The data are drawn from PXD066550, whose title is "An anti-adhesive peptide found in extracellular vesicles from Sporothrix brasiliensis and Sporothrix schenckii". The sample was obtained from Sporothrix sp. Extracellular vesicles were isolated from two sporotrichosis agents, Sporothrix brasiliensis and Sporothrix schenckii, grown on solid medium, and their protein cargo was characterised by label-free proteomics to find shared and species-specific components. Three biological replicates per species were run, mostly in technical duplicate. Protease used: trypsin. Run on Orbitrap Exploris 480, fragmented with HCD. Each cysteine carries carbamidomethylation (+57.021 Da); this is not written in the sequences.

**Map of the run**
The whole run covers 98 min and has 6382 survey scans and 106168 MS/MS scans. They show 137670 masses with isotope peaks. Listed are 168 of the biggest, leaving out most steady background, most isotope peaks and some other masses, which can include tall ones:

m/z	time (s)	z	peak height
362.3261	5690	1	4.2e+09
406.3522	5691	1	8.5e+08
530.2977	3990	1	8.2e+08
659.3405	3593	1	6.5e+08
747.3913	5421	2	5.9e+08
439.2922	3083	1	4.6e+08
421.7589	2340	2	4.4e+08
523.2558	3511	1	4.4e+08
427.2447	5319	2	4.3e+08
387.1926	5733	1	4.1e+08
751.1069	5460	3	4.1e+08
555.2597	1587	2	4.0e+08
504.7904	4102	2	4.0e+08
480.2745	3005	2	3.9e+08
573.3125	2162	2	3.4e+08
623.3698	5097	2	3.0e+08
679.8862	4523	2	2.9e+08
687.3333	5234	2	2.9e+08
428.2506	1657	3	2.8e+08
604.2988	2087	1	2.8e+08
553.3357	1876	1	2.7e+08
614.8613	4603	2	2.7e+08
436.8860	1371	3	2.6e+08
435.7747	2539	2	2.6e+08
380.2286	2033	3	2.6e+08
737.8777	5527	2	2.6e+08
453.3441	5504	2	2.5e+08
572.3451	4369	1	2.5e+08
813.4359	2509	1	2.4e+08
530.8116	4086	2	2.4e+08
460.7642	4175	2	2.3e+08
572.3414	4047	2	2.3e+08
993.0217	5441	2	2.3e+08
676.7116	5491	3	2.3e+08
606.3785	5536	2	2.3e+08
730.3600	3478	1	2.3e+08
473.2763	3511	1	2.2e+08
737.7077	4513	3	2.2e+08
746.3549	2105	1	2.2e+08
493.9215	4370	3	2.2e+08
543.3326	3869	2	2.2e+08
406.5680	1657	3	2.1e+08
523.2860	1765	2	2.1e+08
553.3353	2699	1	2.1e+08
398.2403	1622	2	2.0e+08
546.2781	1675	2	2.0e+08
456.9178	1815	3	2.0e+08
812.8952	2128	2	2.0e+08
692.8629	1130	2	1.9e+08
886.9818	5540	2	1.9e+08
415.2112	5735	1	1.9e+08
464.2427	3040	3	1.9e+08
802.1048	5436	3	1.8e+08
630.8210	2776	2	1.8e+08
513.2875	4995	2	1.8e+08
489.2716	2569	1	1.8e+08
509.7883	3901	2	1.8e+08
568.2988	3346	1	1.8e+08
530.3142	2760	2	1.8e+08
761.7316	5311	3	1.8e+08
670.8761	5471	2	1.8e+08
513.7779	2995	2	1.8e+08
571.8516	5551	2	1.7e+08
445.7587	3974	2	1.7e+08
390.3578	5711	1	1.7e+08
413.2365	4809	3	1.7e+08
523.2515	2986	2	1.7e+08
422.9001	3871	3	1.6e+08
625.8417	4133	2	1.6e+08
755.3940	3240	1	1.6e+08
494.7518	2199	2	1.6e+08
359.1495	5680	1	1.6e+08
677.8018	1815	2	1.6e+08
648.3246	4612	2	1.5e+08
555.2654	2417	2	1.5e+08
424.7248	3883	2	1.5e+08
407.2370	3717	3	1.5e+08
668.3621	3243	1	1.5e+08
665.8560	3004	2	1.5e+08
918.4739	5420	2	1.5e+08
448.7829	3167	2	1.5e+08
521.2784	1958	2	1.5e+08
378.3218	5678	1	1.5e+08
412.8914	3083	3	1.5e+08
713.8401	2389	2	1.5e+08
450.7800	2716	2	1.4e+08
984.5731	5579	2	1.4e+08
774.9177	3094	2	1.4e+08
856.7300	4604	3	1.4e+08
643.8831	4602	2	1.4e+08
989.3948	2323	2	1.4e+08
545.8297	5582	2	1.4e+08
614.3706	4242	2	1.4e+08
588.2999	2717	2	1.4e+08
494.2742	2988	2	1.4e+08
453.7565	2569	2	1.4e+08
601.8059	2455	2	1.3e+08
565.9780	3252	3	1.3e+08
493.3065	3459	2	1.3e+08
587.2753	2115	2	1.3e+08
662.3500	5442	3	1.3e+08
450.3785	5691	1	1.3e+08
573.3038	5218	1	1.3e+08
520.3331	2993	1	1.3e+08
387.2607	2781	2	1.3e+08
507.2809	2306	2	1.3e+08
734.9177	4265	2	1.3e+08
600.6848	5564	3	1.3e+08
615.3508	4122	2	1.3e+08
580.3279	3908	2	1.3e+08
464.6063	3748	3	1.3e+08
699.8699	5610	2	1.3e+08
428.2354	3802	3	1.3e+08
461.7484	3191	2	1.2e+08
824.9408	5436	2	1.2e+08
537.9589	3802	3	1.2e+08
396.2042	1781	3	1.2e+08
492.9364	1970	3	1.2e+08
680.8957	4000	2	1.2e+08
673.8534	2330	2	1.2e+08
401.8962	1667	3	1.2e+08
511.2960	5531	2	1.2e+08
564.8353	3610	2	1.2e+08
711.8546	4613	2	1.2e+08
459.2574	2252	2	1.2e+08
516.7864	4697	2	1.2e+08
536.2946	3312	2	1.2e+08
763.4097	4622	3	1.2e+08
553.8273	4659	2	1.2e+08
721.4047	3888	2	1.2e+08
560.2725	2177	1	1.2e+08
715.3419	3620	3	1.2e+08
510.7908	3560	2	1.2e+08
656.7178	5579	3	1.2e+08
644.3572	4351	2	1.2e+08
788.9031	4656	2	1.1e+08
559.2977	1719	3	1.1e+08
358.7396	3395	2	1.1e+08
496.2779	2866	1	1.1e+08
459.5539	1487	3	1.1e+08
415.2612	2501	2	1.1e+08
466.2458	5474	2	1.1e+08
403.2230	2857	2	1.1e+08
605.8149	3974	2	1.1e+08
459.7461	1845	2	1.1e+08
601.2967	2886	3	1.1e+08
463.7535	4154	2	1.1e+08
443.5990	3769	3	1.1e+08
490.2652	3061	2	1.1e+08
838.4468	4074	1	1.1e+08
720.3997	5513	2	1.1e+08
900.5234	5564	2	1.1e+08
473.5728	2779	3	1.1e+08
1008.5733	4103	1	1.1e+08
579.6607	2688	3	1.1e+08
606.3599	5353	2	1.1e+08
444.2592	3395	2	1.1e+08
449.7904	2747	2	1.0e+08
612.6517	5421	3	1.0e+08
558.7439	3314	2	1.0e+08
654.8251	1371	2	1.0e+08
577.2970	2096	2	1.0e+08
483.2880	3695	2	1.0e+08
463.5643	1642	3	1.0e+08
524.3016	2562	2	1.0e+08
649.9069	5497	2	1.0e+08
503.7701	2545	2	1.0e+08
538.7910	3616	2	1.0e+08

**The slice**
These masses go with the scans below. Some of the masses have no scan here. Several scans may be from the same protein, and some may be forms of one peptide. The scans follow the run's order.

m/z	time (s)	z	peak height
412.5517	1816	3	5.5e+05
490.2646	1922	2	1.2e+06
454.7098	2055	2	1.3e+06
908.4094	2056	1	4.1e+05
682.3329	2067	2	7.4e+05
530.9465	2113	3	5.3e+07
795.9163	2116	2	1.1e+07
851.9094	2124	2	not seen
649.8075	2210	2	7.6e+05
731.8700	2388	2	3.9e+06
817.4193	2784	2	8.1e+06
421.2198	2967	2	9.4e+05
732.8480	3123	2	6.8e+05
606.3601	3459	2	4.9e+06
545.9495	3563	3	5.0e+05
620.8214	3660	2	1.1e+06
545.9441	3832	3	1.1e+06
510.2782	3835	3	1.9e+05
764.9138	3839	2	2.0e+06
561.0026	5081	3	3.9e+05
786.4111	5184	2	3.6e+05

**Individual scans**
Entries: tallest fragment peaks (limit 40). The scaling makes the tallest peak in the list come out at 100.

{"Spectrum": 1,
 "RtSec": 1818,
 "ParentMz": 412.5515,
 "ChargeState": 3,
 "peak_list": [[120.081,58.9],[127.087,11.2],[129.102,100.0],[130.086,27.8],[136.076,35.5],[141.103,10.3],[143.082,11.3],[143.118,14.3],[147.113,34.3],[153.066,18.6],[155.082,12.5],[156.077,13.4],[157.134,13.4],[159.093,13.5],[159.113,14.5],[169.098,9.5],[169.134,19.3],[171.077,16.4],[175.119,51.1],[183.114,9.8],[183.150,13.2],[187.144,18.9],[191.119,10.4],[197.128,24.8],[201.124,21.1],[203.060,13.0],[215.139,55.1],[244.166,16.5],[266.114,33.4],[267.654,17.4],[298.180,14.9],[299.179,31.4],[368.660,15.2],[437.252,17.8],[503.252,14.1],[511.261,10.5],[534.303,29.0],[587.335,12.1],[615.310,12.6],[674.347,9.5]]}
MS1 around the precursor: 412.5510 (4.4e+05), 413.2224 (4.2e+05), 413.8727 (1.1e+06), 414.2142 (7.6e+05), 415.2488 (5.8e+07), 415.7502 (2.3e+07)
Best hit: TLRDESPYVR (secure, 99%)
Ions assigned: 215.139 (b2), 175.119 (y1), 136.076 (imm(Y)), 534.303 (y4), 197.128 (b2-H2O), 187.144 (a2), 437.252 (y3), 267.654 (y4++), 615.310 (b5), 511.261 (y8++)

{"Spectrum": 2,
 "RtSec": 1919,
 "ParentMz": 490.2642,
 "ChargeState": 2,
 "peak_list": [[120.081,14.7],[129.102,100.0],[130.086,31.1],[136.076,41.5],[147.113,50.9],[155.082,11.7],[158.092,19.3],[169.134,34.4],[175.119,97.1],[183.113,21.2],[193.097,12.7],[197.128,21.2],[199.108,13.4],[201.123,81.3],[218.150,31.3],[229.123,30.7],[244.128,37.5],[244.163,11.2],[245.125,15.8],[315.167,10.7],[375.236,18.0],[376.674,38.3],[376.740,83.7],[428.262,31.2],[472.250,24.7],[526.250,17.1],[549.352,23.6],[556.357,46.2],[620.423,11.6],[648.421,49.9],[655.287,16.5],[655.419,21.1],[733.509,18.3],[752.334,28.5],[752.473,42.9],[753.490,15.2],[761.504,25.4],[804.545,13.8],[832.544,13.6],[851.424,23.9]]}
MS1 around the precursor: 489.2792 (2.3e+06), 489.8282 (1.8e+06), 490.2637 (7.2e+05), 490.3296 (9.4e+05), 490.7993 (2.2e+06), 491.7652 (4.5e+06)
Best hit: KGETFELR (probable, 90%)
Ions assigned: 175.119 (y1), 851.424 (y7), 158.092 (y1-NH3), 120.081 (imm(F)), 315.167 (b3)

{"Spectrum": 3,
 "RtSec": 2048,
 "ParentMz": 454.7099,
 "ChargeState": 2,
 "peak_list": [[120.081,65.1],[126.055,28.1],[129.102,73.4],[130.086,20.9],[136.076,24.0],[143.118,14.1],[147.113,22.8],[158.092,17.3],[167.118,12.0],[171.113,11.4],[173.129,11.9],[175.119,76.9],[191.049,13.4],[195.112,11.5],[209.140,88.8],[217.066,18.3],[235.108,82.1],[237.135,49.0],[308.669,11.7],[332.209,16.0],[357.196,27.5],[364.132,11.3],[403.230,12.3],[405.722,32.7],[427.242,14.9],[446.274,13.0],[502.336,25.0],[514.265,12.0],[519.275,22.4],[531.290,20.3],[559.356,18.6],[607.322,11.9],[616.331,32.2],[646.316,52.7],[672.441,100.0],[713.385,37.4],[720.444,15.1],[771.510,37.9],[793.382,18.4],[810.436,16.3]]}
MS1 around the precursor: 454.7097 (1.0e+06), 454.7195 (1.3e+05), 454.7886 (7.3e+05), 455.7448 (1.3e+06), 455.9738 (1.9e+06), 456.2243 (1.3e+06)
Best hit: DFDQIDR (secure, 99%)
Ions assigned: 235.108 (a2), 175.119 (y1), 120.081 (imm(F)), 646.316 (y5), 531.290 (y4), 793.382 (y6), 158.092 (y1-NH3), 403.230 (y3), 514.265 (y4-NH3)
Probable second peptide in the scan: HVLILASR, charge 2, m/z 454.79; its peaks: 237.135 (b2), 446.274 (y4), 559.356 (y5), 672.441 (y6), 771.510 (y7)

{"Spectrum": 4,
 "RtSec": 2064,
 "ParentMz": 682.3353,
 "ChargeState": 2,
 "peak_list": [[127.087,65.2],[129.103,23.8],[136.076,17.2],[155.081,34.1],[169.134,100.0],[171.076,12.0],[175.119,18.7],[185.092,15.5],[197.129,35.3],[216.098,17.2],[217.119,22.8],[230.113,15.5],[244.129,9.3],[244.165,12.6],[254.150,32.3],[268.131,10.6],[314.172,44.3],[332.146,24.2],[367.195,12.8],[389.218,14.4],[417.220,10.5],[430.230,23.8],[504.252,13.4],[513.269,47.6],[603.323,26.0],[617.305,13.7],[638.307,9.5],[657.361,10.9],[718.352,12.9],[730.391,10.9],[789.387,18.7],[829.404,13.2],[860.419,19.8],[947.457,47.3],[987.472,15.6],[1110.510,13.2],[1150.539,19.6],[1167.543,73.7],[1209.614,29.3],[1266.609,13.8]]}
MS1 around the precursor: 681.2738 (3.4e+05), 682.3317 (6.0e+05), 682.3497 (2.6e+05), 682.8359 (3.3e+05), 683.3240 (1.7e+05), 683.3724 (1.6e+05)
Best hit: PVGYSAADVSQNR (secure, 99%)
Ions assigned: 169.134 (a2), 1167.543 (y11), 947.457 (b10), 197.129 (b2), 254.150 (b3), 603.323 (y5), 860.419 (b9), 789.387 (y7), 175.119 (y1), 136.076 (imm(Y)), 216.098 (internal SQ), 230.113 (internal SAA), 389.218 (a4), 1266.609 (y12), 504.252 (b5), 1110.510 (y10), 718.352 (y6), 417.220 (b4)

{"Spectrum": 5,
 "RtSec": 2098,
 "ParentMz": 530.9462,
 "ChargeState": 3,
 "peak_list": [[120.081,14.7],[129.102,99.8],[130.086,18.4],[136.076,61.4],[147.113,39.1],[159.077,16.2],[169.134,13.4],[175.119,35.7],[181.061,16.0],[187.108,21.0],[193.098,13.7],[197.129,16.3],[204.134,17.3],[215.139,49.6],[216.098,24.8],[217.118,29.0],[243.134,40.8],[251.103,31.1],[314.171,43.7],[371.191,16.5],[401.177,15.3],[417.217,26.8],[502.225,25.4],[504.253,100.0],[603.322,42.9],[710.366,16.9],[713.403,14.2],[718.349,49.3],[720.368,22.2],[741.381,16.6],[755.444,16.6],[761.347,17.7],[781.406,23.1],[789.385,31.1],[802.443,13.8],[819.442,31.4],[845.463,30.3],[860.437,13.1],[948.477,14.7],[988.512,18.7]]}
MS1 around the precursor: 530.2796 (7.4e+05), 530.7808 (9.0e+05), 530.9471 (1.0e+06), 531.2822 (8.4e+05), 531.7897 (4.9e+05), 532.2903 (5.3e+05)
Against scan 4, the neutral mass is about 227.16 Da heavier. The peaks in common include scan 4's y1, y5, y6 and y7.
Best hit: KVPVGYSAADVSQNR (secure, 99%)
Ions assigned: 504.253 (y4), 136.076 (imm(Y)), 718.349 (y6), 603.322 (y5), 175.119 (y1), 789.385 (y7), 417.217 (y3), 988.512 (b10), 204.134 (b4-NH3++), 713.403 (b7-H2O), 802.443 (b8)

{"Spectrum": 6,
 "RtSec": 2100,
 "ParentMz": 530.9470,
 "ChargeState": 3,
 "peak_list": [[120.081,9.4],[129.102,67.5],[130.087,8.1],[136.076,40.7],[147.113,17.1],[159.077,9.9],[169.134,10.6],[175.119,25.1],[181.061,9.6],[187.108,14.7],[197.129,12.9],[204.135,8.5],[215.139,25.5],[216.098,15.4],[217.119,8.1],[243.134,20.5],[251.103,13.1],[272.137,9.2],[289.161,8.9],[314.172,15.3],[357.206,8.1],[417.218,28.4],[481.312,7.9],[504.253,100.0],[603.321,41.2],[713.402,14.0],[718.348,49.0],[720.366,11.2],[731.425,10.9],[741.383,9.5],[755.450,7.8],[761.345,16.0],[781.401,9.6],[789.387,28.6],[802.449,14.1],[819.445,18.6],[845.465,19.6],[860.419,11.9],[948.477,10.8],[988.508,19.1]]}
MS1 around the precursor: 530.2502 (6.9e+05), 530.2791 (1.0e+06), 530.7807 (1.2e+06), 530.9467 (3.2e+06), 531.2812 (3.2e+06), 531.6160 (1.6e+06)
The same precursor as scan 5 and at about the same time. The peaks in common include that scan's b8, b10, y1, y3, y4, y5, y6 and y7.
Best hit: KVPVGYSAADVSQNR (secure, 99%)
Ions assigned: 504.253 (y4), 718.348 (y6), 603.321 (y5), 136.076 (imm(Y)), 789.387 (y7), 417.218 (y3), 175.119 (y1), 988.508 (b10), 216.098 (internal SQ), 187.108 (internal VS), 802.449 (b8), 713.402 (b7-H2O), 251.103 (internal YS), 197.129 (internal VP), 860.419 (y8), 169.134 (internal VP-CO), 159.077 (internal SA), 272.137 (y2-NH3), 289.161 (y2), 204.135 (b4-NH3++), 357.206 (b7-H2O++), 481.312 (b5)

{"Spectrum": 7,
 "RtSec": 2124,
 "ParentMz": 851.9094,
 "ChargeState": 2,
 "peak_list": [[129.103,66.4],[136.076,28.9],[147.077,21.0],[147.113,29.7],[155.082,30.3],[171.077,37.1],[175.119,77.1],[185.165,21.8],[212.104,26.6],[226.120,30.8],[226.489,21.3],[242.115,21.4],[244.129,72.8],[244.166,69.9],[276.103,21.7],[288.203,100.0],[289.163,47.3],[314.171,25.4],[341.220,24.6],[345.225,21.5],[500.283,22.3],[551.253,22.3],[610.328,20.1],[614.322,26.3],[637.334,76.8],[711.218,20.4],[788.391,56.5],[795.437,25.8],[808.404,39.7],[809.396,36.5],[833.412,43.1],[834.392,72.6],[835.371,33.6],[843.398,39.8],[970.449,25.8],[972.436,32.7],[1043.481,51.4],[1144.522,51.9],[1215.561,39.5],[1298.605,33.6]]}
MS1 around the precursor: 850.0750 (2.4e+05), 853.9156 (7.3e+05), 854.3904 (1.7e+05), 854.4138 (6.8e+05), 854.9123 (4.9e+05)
Best hit: VLQM[Oxidation]ATAENDNPDIR (secure, 99%)
Ions assigned: 288.203 (y2), 175.119 (y1), 244.129 (internal ATA), 1144.522 (y10), 1043.481 (y9), 843.398 (y7), 1215.561 (y11), 1298.605 (y12-CH4SO), 972.436 (y8), 226.120 (internal ATA-H2O), 614.322 (y5), 341.220 (b3), 500.283 (y4), 185.165 (a2)

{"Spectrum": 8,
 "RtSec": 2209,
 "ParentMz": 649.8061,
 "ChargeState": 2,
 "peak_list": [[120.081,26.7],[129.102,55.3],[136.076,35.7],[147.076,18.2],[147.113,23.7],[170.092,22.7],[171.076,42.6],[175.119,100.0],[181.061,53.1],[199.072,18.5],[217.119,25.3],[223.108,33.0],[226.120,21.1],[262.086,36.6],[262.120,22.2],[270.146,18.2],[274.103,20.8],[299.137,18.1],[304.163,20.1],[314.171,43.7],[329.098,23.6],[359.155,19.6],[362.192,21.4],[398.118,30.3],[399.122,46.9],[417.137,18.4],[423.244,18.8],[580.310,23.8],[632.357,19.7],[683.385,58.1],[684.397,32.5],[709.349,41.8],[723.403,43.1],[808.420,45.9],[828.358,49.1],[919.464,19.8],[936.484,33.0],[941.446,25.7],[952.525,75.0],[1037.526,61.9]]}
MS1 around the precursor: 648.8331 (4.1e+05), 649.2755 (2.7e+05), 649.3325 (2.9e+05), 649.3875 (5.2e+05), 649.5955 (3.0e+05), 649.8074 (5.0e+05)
Best hit: NM[Oxidation]TQVEYIER (secure, 99%)
Ions assigned: 175.119 (y1), 1037.526 (y8), 808.420 (y6), 709.349 (y5), 262.086 (b2), 136.076 (imm(Y)), 936.484 (y7), 580.310 (y4), 304.163 (y2), 919.464 (y7-NH3), 299.137 (b3-CH4SO)

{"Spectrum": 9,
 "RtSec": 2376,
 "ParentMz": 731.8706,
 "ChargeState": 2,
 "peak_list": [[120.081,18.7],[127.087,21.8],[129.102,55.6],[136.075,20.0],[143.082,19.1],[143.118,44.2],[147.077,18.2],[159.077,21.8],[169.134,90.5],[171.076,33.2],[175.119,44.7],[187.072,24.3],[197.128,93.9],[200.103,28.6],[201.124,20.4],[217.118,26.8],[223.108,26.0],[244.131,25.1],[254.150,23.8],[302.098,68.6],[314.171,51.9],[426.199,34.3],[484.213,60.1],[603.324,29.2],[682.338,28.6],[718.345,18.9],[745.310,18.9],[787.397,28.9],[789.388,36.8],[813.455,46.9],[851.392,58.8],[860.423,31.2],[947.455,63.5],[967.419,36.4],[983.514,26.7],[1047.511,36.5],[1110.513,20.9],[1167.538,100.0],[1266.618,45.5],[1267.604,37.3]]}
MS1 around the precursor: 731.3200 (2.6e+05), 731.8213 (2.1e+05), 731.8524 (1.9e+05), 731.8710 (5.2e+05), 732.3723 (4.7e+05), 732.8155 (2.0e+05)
Compared with scan 4, this peptide measures about 99.07 Da heavier. Shared peaks include that scan's y1, y6, y7, y10, y11 and y12. Moved by the same mass: scan 4's b5 to 603.324 (b6 here).
Best hit: VPVGYSAADVSQNR (secure, 99%)
Ions assigned: 1167.538 (y11), 197.128 (b2), 169.134 (a2), 947.455 (y9), 1266.618 (y12), 175.119 (y1), 789.388 (y7), 860.423 (b9), 603.324 (b6), 682.338 (y13++), 187.072 (internal AD), 254.150 (internal PVG), 159.077 (internal SA), 1110.513 (y10), 136.075 (imm(Y)), 143.082 (internal AA), 718.345 (y6)

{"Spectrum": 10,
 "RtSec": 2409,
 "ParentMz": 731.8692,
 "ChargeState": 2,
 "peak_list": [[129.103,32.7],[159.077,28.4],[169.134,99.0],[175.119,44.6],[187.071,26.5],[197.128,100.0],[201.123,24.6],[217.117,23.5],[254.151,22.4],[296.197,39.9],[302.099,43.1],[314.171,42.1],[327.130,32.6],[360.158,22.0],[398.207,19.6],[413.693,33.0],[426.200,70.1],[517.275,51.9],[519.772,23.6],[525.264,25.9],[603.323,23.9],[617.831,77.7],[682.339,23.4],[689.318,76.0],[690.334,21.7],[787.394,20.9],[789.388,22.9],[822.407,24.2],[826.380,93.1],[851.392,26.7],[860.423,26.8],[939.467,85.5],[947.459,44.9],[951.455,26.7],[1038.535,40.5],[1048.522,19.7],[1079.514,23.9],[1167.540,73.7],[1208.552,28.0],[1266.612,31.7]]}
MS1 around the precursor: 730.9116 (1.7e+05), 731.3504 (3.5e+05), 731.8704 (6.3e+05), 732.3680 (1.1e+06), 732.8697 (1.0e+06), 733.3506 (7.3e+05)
Same precursor as scan 9. Recurring here: scan 9's b6, b9, y1, y7, y9, y11, y12 and y13++.
Best hit: VPVGYSAADVSQNR (secure, 99%)
Ions assigned: 197.128 (b2), 169.134 (a2), 1167.540 (y11), 947.459 (y9), 175.119 (y1), 296.197 (b3), 1266.612 (y12), 860.423 (b9), 603.323 (b6), 682.339 (y13++), 789.388 (y7), 254.151 (internal PVG)

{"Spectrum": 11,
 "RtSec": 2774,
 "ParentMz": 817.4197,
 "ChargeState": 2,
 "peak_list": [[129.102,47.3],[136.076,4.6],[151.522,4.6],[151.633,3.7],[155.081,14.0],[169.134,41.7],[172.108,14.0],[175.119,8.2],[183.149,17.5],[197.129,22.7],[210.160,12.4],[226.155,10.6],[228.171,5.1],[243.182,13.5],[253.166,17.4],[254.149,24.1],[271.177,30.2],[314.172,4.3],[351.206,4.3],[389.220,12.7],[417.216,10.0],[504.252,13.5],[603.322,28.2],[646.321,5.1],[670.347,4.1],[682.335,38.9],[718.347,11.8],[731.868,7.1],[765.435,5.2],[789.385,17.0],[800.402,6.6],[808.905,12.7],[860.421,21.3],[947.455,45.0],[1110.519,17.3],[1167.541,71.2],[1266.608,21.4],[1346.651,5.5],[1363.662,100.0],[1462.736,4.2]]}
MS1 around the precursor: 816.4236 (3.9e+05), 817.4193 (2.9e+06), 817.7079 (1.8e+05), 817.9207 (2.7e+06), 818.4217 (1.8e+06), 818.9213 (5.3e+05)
Relative to scan 6, this peptide measures about 43.01 Da heavier. Recurring here: that scan's y1, y4, y5, y6, y7 and y8.
Best hit: [Carbamyl]-KVPVGYSAADVSQNR (probable, 90%)
Ions assigned: 1363.662 (y13), 1167.541 (y11), 947.455 (y9), 169.134 (internal VP-CO), 682.335 (y13++), 271.177 (b2), 603.322 (y5), 254.149 (b2-NH3), 197.129 (internal VP), 1266.608 (y12), 860.421 (y8), 253.166 (b2-H2O), 1110.519 (y10), 789.385 (y7), 172.108 (b1), 243.182 (a2), 504.252 (y4), 808.905 (p-NH3++), 718.347 (y6), 417.216 (internal PVGY), 175.119 (y1), 731.868 (y14++), 136.076 (imm(Y)), 351.206 (b3-NH3), 1462.736 (y14)

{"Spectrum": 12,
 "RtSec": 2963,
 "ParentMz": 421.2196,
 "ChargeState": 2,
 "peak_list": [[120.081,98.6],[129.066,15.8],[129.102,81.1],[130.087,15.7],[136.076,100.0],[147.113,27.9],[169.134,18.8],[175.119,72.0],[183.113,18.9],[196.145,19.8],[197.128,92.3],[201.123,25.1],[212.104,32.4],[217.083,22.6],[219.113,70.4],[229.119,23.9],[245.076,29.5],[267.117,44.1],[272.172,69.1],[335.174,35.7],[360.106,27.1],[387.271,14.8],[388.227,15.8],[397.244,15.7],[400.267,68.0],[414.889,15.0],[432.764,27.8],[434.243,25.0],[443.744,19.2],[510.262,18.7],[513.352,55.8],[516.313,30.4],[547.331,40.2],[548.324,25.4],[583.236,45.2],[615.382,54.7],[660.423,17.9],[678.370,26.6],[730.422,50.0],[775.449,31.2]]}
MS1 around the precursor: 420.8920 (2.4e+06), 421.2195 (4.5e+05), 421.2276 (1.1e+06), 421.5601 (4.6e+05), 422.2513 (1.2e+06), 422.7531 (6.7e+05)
Best hit: YMIVGMK (secure, 99%)
Ions assigned: 136.076 (imm(Y)), 129.102 (y1-H2O), 267.117 (a2), 547.331 (y5), 335.174 (y3), 147.113 (y1), 678.370 (y6), 434.243 (y4), 130.087 (y1-NH3)

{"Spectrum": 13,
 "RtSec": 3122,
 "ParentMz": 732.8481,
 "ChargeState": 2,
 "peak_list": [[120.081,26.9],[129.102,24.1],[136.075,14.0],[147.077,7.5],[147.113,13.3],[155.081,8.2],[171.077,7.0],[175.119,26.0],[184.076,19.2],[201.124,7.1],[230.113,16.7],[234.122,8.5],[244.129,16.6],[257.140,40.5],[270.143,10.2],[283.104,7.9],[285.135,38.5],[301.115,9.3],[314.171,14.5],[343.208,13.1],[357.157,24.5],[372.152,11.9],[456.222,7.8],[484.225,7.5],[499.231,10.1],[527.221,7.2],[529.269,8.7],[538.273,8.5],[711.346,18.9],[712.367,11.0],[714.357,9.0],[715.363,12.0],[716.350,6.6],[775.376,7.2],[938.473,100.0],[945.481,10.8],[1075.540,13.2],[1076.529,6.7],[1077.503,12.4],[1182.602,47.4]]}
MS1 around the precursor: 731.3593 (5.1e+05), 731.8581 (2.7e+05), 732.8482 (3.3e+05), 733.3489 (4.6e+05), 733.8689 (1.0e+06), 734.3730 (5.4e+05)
Best hit: [Carbamyl]-TSSAHPEYFAVGR (outside chance, 35%); or something else (favoured, 65%)
Ions assigned: 938.473 (y8), 120.081 (imm(F)), 175.119 (y1), 136.075 (imm(Y)), 1075.540 (y9), 372.152 (b4-H2O), 712.367 (y6), 301.115 (b3-H2O), 529.269 (y9-H2O++), 538.273 (y9++), 527.221 (b5)

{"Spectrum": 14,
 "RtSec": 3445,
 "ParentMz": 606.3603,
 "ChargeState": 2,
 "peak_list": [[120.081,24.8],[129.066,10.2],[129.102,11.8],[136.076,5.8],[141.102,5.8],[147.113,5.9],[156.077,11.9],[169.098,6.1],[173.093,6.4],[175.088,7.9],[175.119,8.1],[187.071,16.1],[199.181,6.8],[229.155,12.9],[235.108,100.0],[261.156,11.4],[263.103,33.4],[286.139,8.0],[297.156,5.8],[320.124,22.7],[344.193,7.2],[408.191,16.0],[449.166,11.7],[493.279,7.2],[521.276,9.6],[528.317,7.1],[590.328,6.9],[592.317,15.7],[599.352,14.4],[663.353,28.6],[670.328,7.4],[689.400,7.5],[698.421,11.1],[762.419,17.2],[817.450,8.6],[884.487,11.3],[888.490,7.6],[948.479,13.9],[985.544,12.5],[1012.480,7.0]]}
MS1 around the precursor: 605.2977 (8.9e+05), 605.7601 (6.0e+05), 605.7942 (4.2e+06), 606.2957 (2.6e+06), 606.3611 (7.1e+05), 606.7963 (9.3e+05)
Best hit: ILPAQVTNSLR (probable, 90%)
Ions assigned: 985.544 (y9), 817.450 (y7), 175.119 (y1), 888.490 (y8), 689.400 (y6), 493.279 (y9++), 590.328 (y5), 199.181 (a2)

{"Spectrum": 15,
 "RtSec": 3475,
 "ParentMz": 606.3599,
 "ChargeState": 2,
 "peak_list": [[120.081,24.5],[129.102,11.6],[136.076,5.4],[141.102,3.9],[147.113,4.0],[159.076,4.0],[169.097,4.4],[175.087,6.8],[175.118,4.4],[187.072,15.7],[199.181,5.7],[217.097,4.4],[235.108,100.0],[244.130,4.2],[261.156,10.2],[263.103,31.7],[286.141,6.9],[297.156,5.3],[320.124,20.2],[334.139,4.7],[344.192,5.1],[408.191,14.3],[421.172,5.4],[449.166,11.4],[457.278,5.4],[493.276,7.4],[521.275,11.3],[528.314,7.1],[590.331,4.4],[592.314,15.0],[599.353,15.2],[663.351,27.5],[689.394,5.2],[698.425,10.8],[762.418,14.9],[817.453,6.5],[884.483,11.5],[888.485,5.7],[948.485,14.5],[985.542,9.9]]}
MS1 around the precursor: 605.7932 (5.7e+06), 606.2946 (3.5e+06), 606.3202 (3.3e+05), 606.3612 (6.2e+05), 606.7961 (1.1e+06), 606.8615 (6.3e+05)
Same precursor as scan 14. Shared peaks include that scan's y1, y5, y6, y7, y8, y9 and y9++.
Best hit: ILPAQVTNSLR (probable, 90%)
Ions assigned: 985.542 (y9), 493.276 (y9++), 817.453 (y7), 199.181 (a2), 888.485 (y8), 689.394 (y6), 590.331 (y5), 175.118 (y1)

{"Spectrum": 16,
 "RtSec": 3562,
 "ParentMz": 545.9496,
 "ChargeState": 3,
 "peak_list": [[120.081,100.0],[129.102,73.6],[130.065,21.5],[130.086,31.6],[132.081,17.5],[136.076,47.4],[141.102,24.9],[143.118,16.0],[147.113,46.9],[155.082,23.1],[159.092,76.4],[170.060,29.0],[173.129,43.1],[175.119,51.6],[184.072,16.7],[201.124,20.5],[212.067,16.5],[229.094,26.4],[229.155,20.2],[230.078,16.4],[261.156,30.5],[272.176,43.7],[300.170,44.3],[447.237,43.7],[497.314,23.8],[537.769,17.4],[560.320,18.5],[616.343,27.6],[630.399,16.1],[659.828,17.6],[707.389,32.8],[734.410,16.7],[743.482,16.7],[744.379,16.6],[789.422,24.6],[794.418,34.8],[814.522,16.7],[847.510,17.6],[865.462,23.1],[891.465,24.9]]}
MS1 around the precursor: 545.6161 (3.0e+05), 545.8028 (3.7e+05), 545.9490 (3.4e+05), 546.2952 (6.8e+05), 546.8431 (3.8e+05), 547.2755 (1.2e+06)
Best hit: no reliable match

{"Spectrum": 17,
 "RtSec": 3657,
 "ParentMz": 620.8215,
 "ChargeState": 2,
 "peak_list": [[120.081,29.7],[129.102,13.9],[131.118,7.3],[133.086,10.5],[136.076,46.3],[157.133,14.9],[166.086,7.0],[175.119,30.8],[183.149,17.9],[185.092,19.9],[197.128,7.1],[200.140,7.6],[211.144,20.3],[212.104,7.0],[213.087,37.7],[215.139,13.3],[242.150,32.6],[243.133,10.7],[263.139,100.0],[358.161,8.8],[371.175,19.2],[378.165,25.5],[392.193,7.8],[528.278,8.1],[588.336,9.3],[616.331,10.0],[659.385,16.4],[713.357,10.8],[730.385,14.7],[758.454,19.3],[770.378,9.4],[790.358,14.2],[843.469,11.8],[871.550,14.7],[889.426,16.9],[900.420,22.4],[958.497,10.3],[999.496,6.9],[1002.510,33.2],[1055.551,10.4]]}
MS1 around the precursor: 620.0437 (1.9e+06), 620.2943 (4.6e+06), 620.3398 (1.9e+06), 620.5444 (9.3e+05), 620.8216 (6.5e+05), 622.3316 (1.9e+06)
Best hit: AGLVSQYAFER (uncertain, 60%); or something else (uncertain, 40%)
Ions assigned: 136.076 (imm(Y)), 242.150 (b3), 175.119 (y1), 120.081 (imm(F)), 900.420 (y7), 999.496 (y8)

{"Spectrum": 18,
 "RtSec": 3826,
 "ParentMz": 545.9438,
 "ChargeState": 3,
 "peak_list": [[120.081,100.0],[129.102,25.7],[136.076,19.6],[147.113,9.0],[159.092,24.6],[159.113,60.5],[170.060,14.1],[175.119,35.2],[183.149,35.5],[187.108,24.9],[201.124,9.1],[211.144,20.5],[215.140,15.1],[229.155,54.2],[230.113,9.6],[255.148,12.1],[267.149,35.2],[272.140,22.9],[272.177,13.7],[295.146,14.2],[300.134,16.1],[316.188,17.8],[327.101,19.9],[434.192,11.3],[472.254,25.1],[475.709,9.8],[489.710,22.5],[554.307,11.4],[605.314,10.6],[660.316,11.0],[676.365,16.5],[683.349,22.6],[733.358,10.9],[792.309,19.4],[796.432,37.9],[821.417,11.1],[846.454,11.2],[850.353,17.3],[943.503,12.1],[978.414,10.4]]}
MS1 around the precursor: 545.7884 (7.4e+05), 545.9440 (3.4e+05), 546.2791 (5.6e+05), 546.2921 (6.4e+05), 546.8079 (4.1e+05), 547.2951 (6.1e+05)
Best hit: WLQSN[Deamidated]GKEEQLFR (outside chance, 35%); or something else (favoured, 65%)
Ions assigned: 120.081 (imm(F)), 175.119 (y1), 159.092 (imm(W)), 272.177 (a2), 821.417 (y6), 660.316 (y11-NH3++)

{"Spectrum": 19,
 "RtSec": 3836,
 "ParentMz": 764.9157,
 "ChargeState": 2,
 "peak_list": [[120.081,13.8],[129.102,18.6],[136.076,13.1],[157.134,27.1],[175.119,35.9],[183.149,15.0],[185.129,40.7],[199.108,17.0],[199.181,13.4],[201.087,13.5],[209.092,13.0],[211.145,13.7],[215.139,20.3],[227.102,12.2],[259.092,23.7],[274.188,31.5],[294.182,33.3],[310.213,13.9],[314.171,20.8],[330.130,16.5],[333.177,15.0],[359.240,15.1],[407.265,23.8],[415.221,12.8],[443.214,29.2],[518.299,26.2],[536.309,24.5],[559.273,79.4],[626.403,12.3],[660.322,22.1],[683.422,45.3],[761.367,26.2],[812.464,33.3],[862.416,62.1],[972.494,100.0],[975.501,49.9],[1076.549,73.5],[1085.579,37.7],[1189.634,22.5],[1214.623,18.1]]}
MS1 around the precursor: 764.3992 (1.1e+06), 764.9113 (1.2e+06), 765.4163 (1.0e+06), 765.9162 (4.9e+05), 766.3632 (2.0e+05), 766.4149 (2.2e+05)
Best hit: EPLLTLTTTPEGEK (probable, 90%)
Ions assigned: 559.273 (y5), 1076.549 (y10), 862.416 (y8), 975.501 (y9), 761.367 (y7), 536.309 (b5-H2O), 1189.634 (y11), 660.322 (y6), 129.102 (y1-H2O), 199.108 (a2), 333.177 (y3), 209.092 (b2-H2O), 227.102 (b2)

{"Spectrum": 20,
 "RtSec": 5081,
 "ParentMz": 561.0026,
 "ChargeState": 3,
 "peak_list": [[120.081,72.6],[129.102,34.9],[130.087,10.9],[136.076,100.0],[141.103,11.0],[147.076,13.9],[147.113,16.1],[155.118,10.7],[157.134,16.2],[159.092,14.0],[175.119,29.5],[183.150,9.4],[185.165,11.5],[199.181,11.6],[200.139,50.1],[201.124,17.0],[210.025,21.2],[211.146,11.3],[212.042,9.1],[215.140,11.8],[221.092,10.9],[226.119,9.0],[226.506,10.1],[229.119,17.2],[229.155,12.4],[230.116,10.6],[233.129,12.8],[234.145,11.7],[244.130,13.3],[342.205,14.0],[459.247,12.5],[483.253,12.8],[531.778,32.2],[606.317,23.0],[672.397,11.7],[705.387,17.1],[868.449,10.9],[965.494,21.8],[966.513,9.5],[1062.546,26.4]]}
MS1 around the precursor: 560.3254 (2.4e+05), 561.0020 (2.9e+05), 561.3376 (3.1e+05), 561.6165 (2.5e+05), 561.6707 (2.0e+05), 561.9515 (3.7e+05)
Best hit: NIDLLLQAKPDILSK (uncertain, 60%); or something else (uncertain, 40%)
Ions assigned: 200.139 (a2), 129.102 (y1-H2O), 147.113 (y1), 234.145 (y2), 672.397 (y6), 130.087 (y1-NH3)

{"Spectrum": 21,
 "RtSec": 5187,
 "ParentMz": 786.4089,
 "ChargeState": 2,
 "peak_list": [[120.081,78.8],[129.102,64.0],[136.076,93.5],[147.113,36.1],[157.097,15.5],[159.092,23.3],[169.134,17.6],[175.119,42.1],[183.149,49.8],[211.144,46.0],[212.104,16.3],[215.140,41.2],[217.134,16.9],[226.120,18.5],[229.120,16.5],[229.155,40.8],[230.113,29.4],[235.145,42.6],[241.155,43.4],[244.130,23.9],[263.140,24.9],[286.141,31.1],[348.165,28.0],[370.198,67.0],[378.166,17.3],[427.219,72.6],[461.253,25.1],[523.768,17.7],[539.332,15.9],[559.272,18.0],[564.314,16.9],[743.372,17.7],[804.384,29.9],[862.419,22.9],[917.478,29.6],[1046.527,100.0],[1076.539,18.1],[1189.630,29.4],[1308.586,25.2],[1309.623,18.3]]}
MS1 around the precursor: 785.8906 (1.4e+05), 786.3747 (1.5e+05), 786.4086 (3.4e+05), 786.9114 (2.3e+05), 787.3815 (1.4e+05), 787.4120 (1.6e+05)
Best hit: [Carbamyl]-EPLLTLTTTPEGEK (outside chance, 35%); or something else (favoured, 65%)
Ions assigned: 129.102 (y1-H2O), 147.113 (y1), 1189.630 (y11), 862.419 (y8), 1076.539 (y10), 559.272 (y5)

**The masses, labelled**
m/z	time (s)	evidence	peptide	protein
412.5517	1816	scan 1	TLRDESPYVR	APL2
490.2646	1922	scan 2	KGETFELR	APL2
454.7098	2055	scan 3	DFDQIDR	EDC4-like protein pdc1 beta-propeller domain-containing protein (A0ABP0B8K4)
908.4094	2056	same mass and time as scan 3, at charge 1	DFDQIDR	EDC4-like protein pdc1 beta-propeller domain-containing protein (A0ABP0B8K4)
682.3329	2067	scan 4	PVGYSAADVSQNR	GAS5
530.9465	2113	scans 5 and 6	KVPVGYSAADVSQNR	GAS5
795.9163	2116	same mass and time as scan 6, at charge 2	KVPVGYSAADVSQNR	GAS5
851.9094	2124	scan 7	VLQM[Oxidation]ATAENDNPDIR	APL2
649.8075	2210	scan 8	NM[Oxidation]TQVEYIER	EDC4-like protein pdc1 beta-propeller domain-containing protein (A0ABP0B8K4)
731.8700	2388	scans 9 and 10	VPVGYSAADVSQNR	GAS5
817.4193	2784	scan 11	[Carbamyl]-KVPVGYSAADVSQNR	GAS5
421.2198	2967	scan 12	YMIVGMK	EDC4-like protein pdc1 beta-propeller domain-containing protein (A0ABP0B8K4)
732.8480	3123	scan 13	[Carbamyl]-TSSAHPEYFAVGR (only a guess)	a variant or close relative of EDC4-like protein pdc1 beta-propeller domain-containing protein (A0ABP0B8K4), if the peptide is right
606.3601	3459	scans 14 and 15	ILPAQVTNSLR	a variant or close relative of EDC4-like protein pdc1 beta-propeller domain-containing protein (A0ABP0B8K4)
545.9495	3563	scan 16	unknown	-
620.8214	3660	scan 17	AGLVSQYAFER (uncertain)	APL2, if the peptide is right
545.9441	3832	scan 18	WLQSN[Deamidated]GKEEQLFR (only a guess)	EDC4-like protein pdc1 beta-propeller domain-containing protein (A0ABP0B8K4), if the peptide is right
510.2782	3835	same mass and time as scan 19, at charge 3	EPLLTLTTTPEGEK	EDC4-like protein pdc1 beta-propeller domain-containing protein (A0ABP0B8K4)
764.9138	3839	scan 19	EPLLTLTTTPEGEK	EDC4-like protein pdc1 beta-propeller domain-containing protein (A0ABP0B8K4)
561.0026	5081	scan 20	NIDLLLQAKPDILSK (uncertain)	APL2, if the peptide is right
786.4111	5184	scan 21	[Carbamyl]-EPLLTLTTTPEGEK (only a guess)	EDC4-like protein pdc1 beta-propeller domain-containing protein (A0ABP0B8K4), if the peptide is right

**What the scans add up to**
- Scans 1, 2 and 7: 3 peptides of AP complex subunit beta (APL2, A0ABP0B467, Sporothrix eucalyptigena). These scans cover residues 16-23, 133-142 and 507-521 of its 746 residues. Scans 17 and 20 may belong here too.
- Scans 3, 8, 12, 14, 15 and 19: 5 peptides of EDC4-like protein pdc1 beta-propeller domain-containing protein (SEUCBS140593_002669, A0ABP0B8K4, Sporothrix eucalyptigena) or of its close relatives. Scans 13, 18 and 21 may belong here too.
- Scans 4, 5, 6, 9, 10 and 11: 3 peptides of 1,3-beta-glucanosyltransferase (GAS5, A0ABP0DXK5, Sporothrix epigloea). These scans cover residues 200-214 of its 450 residues.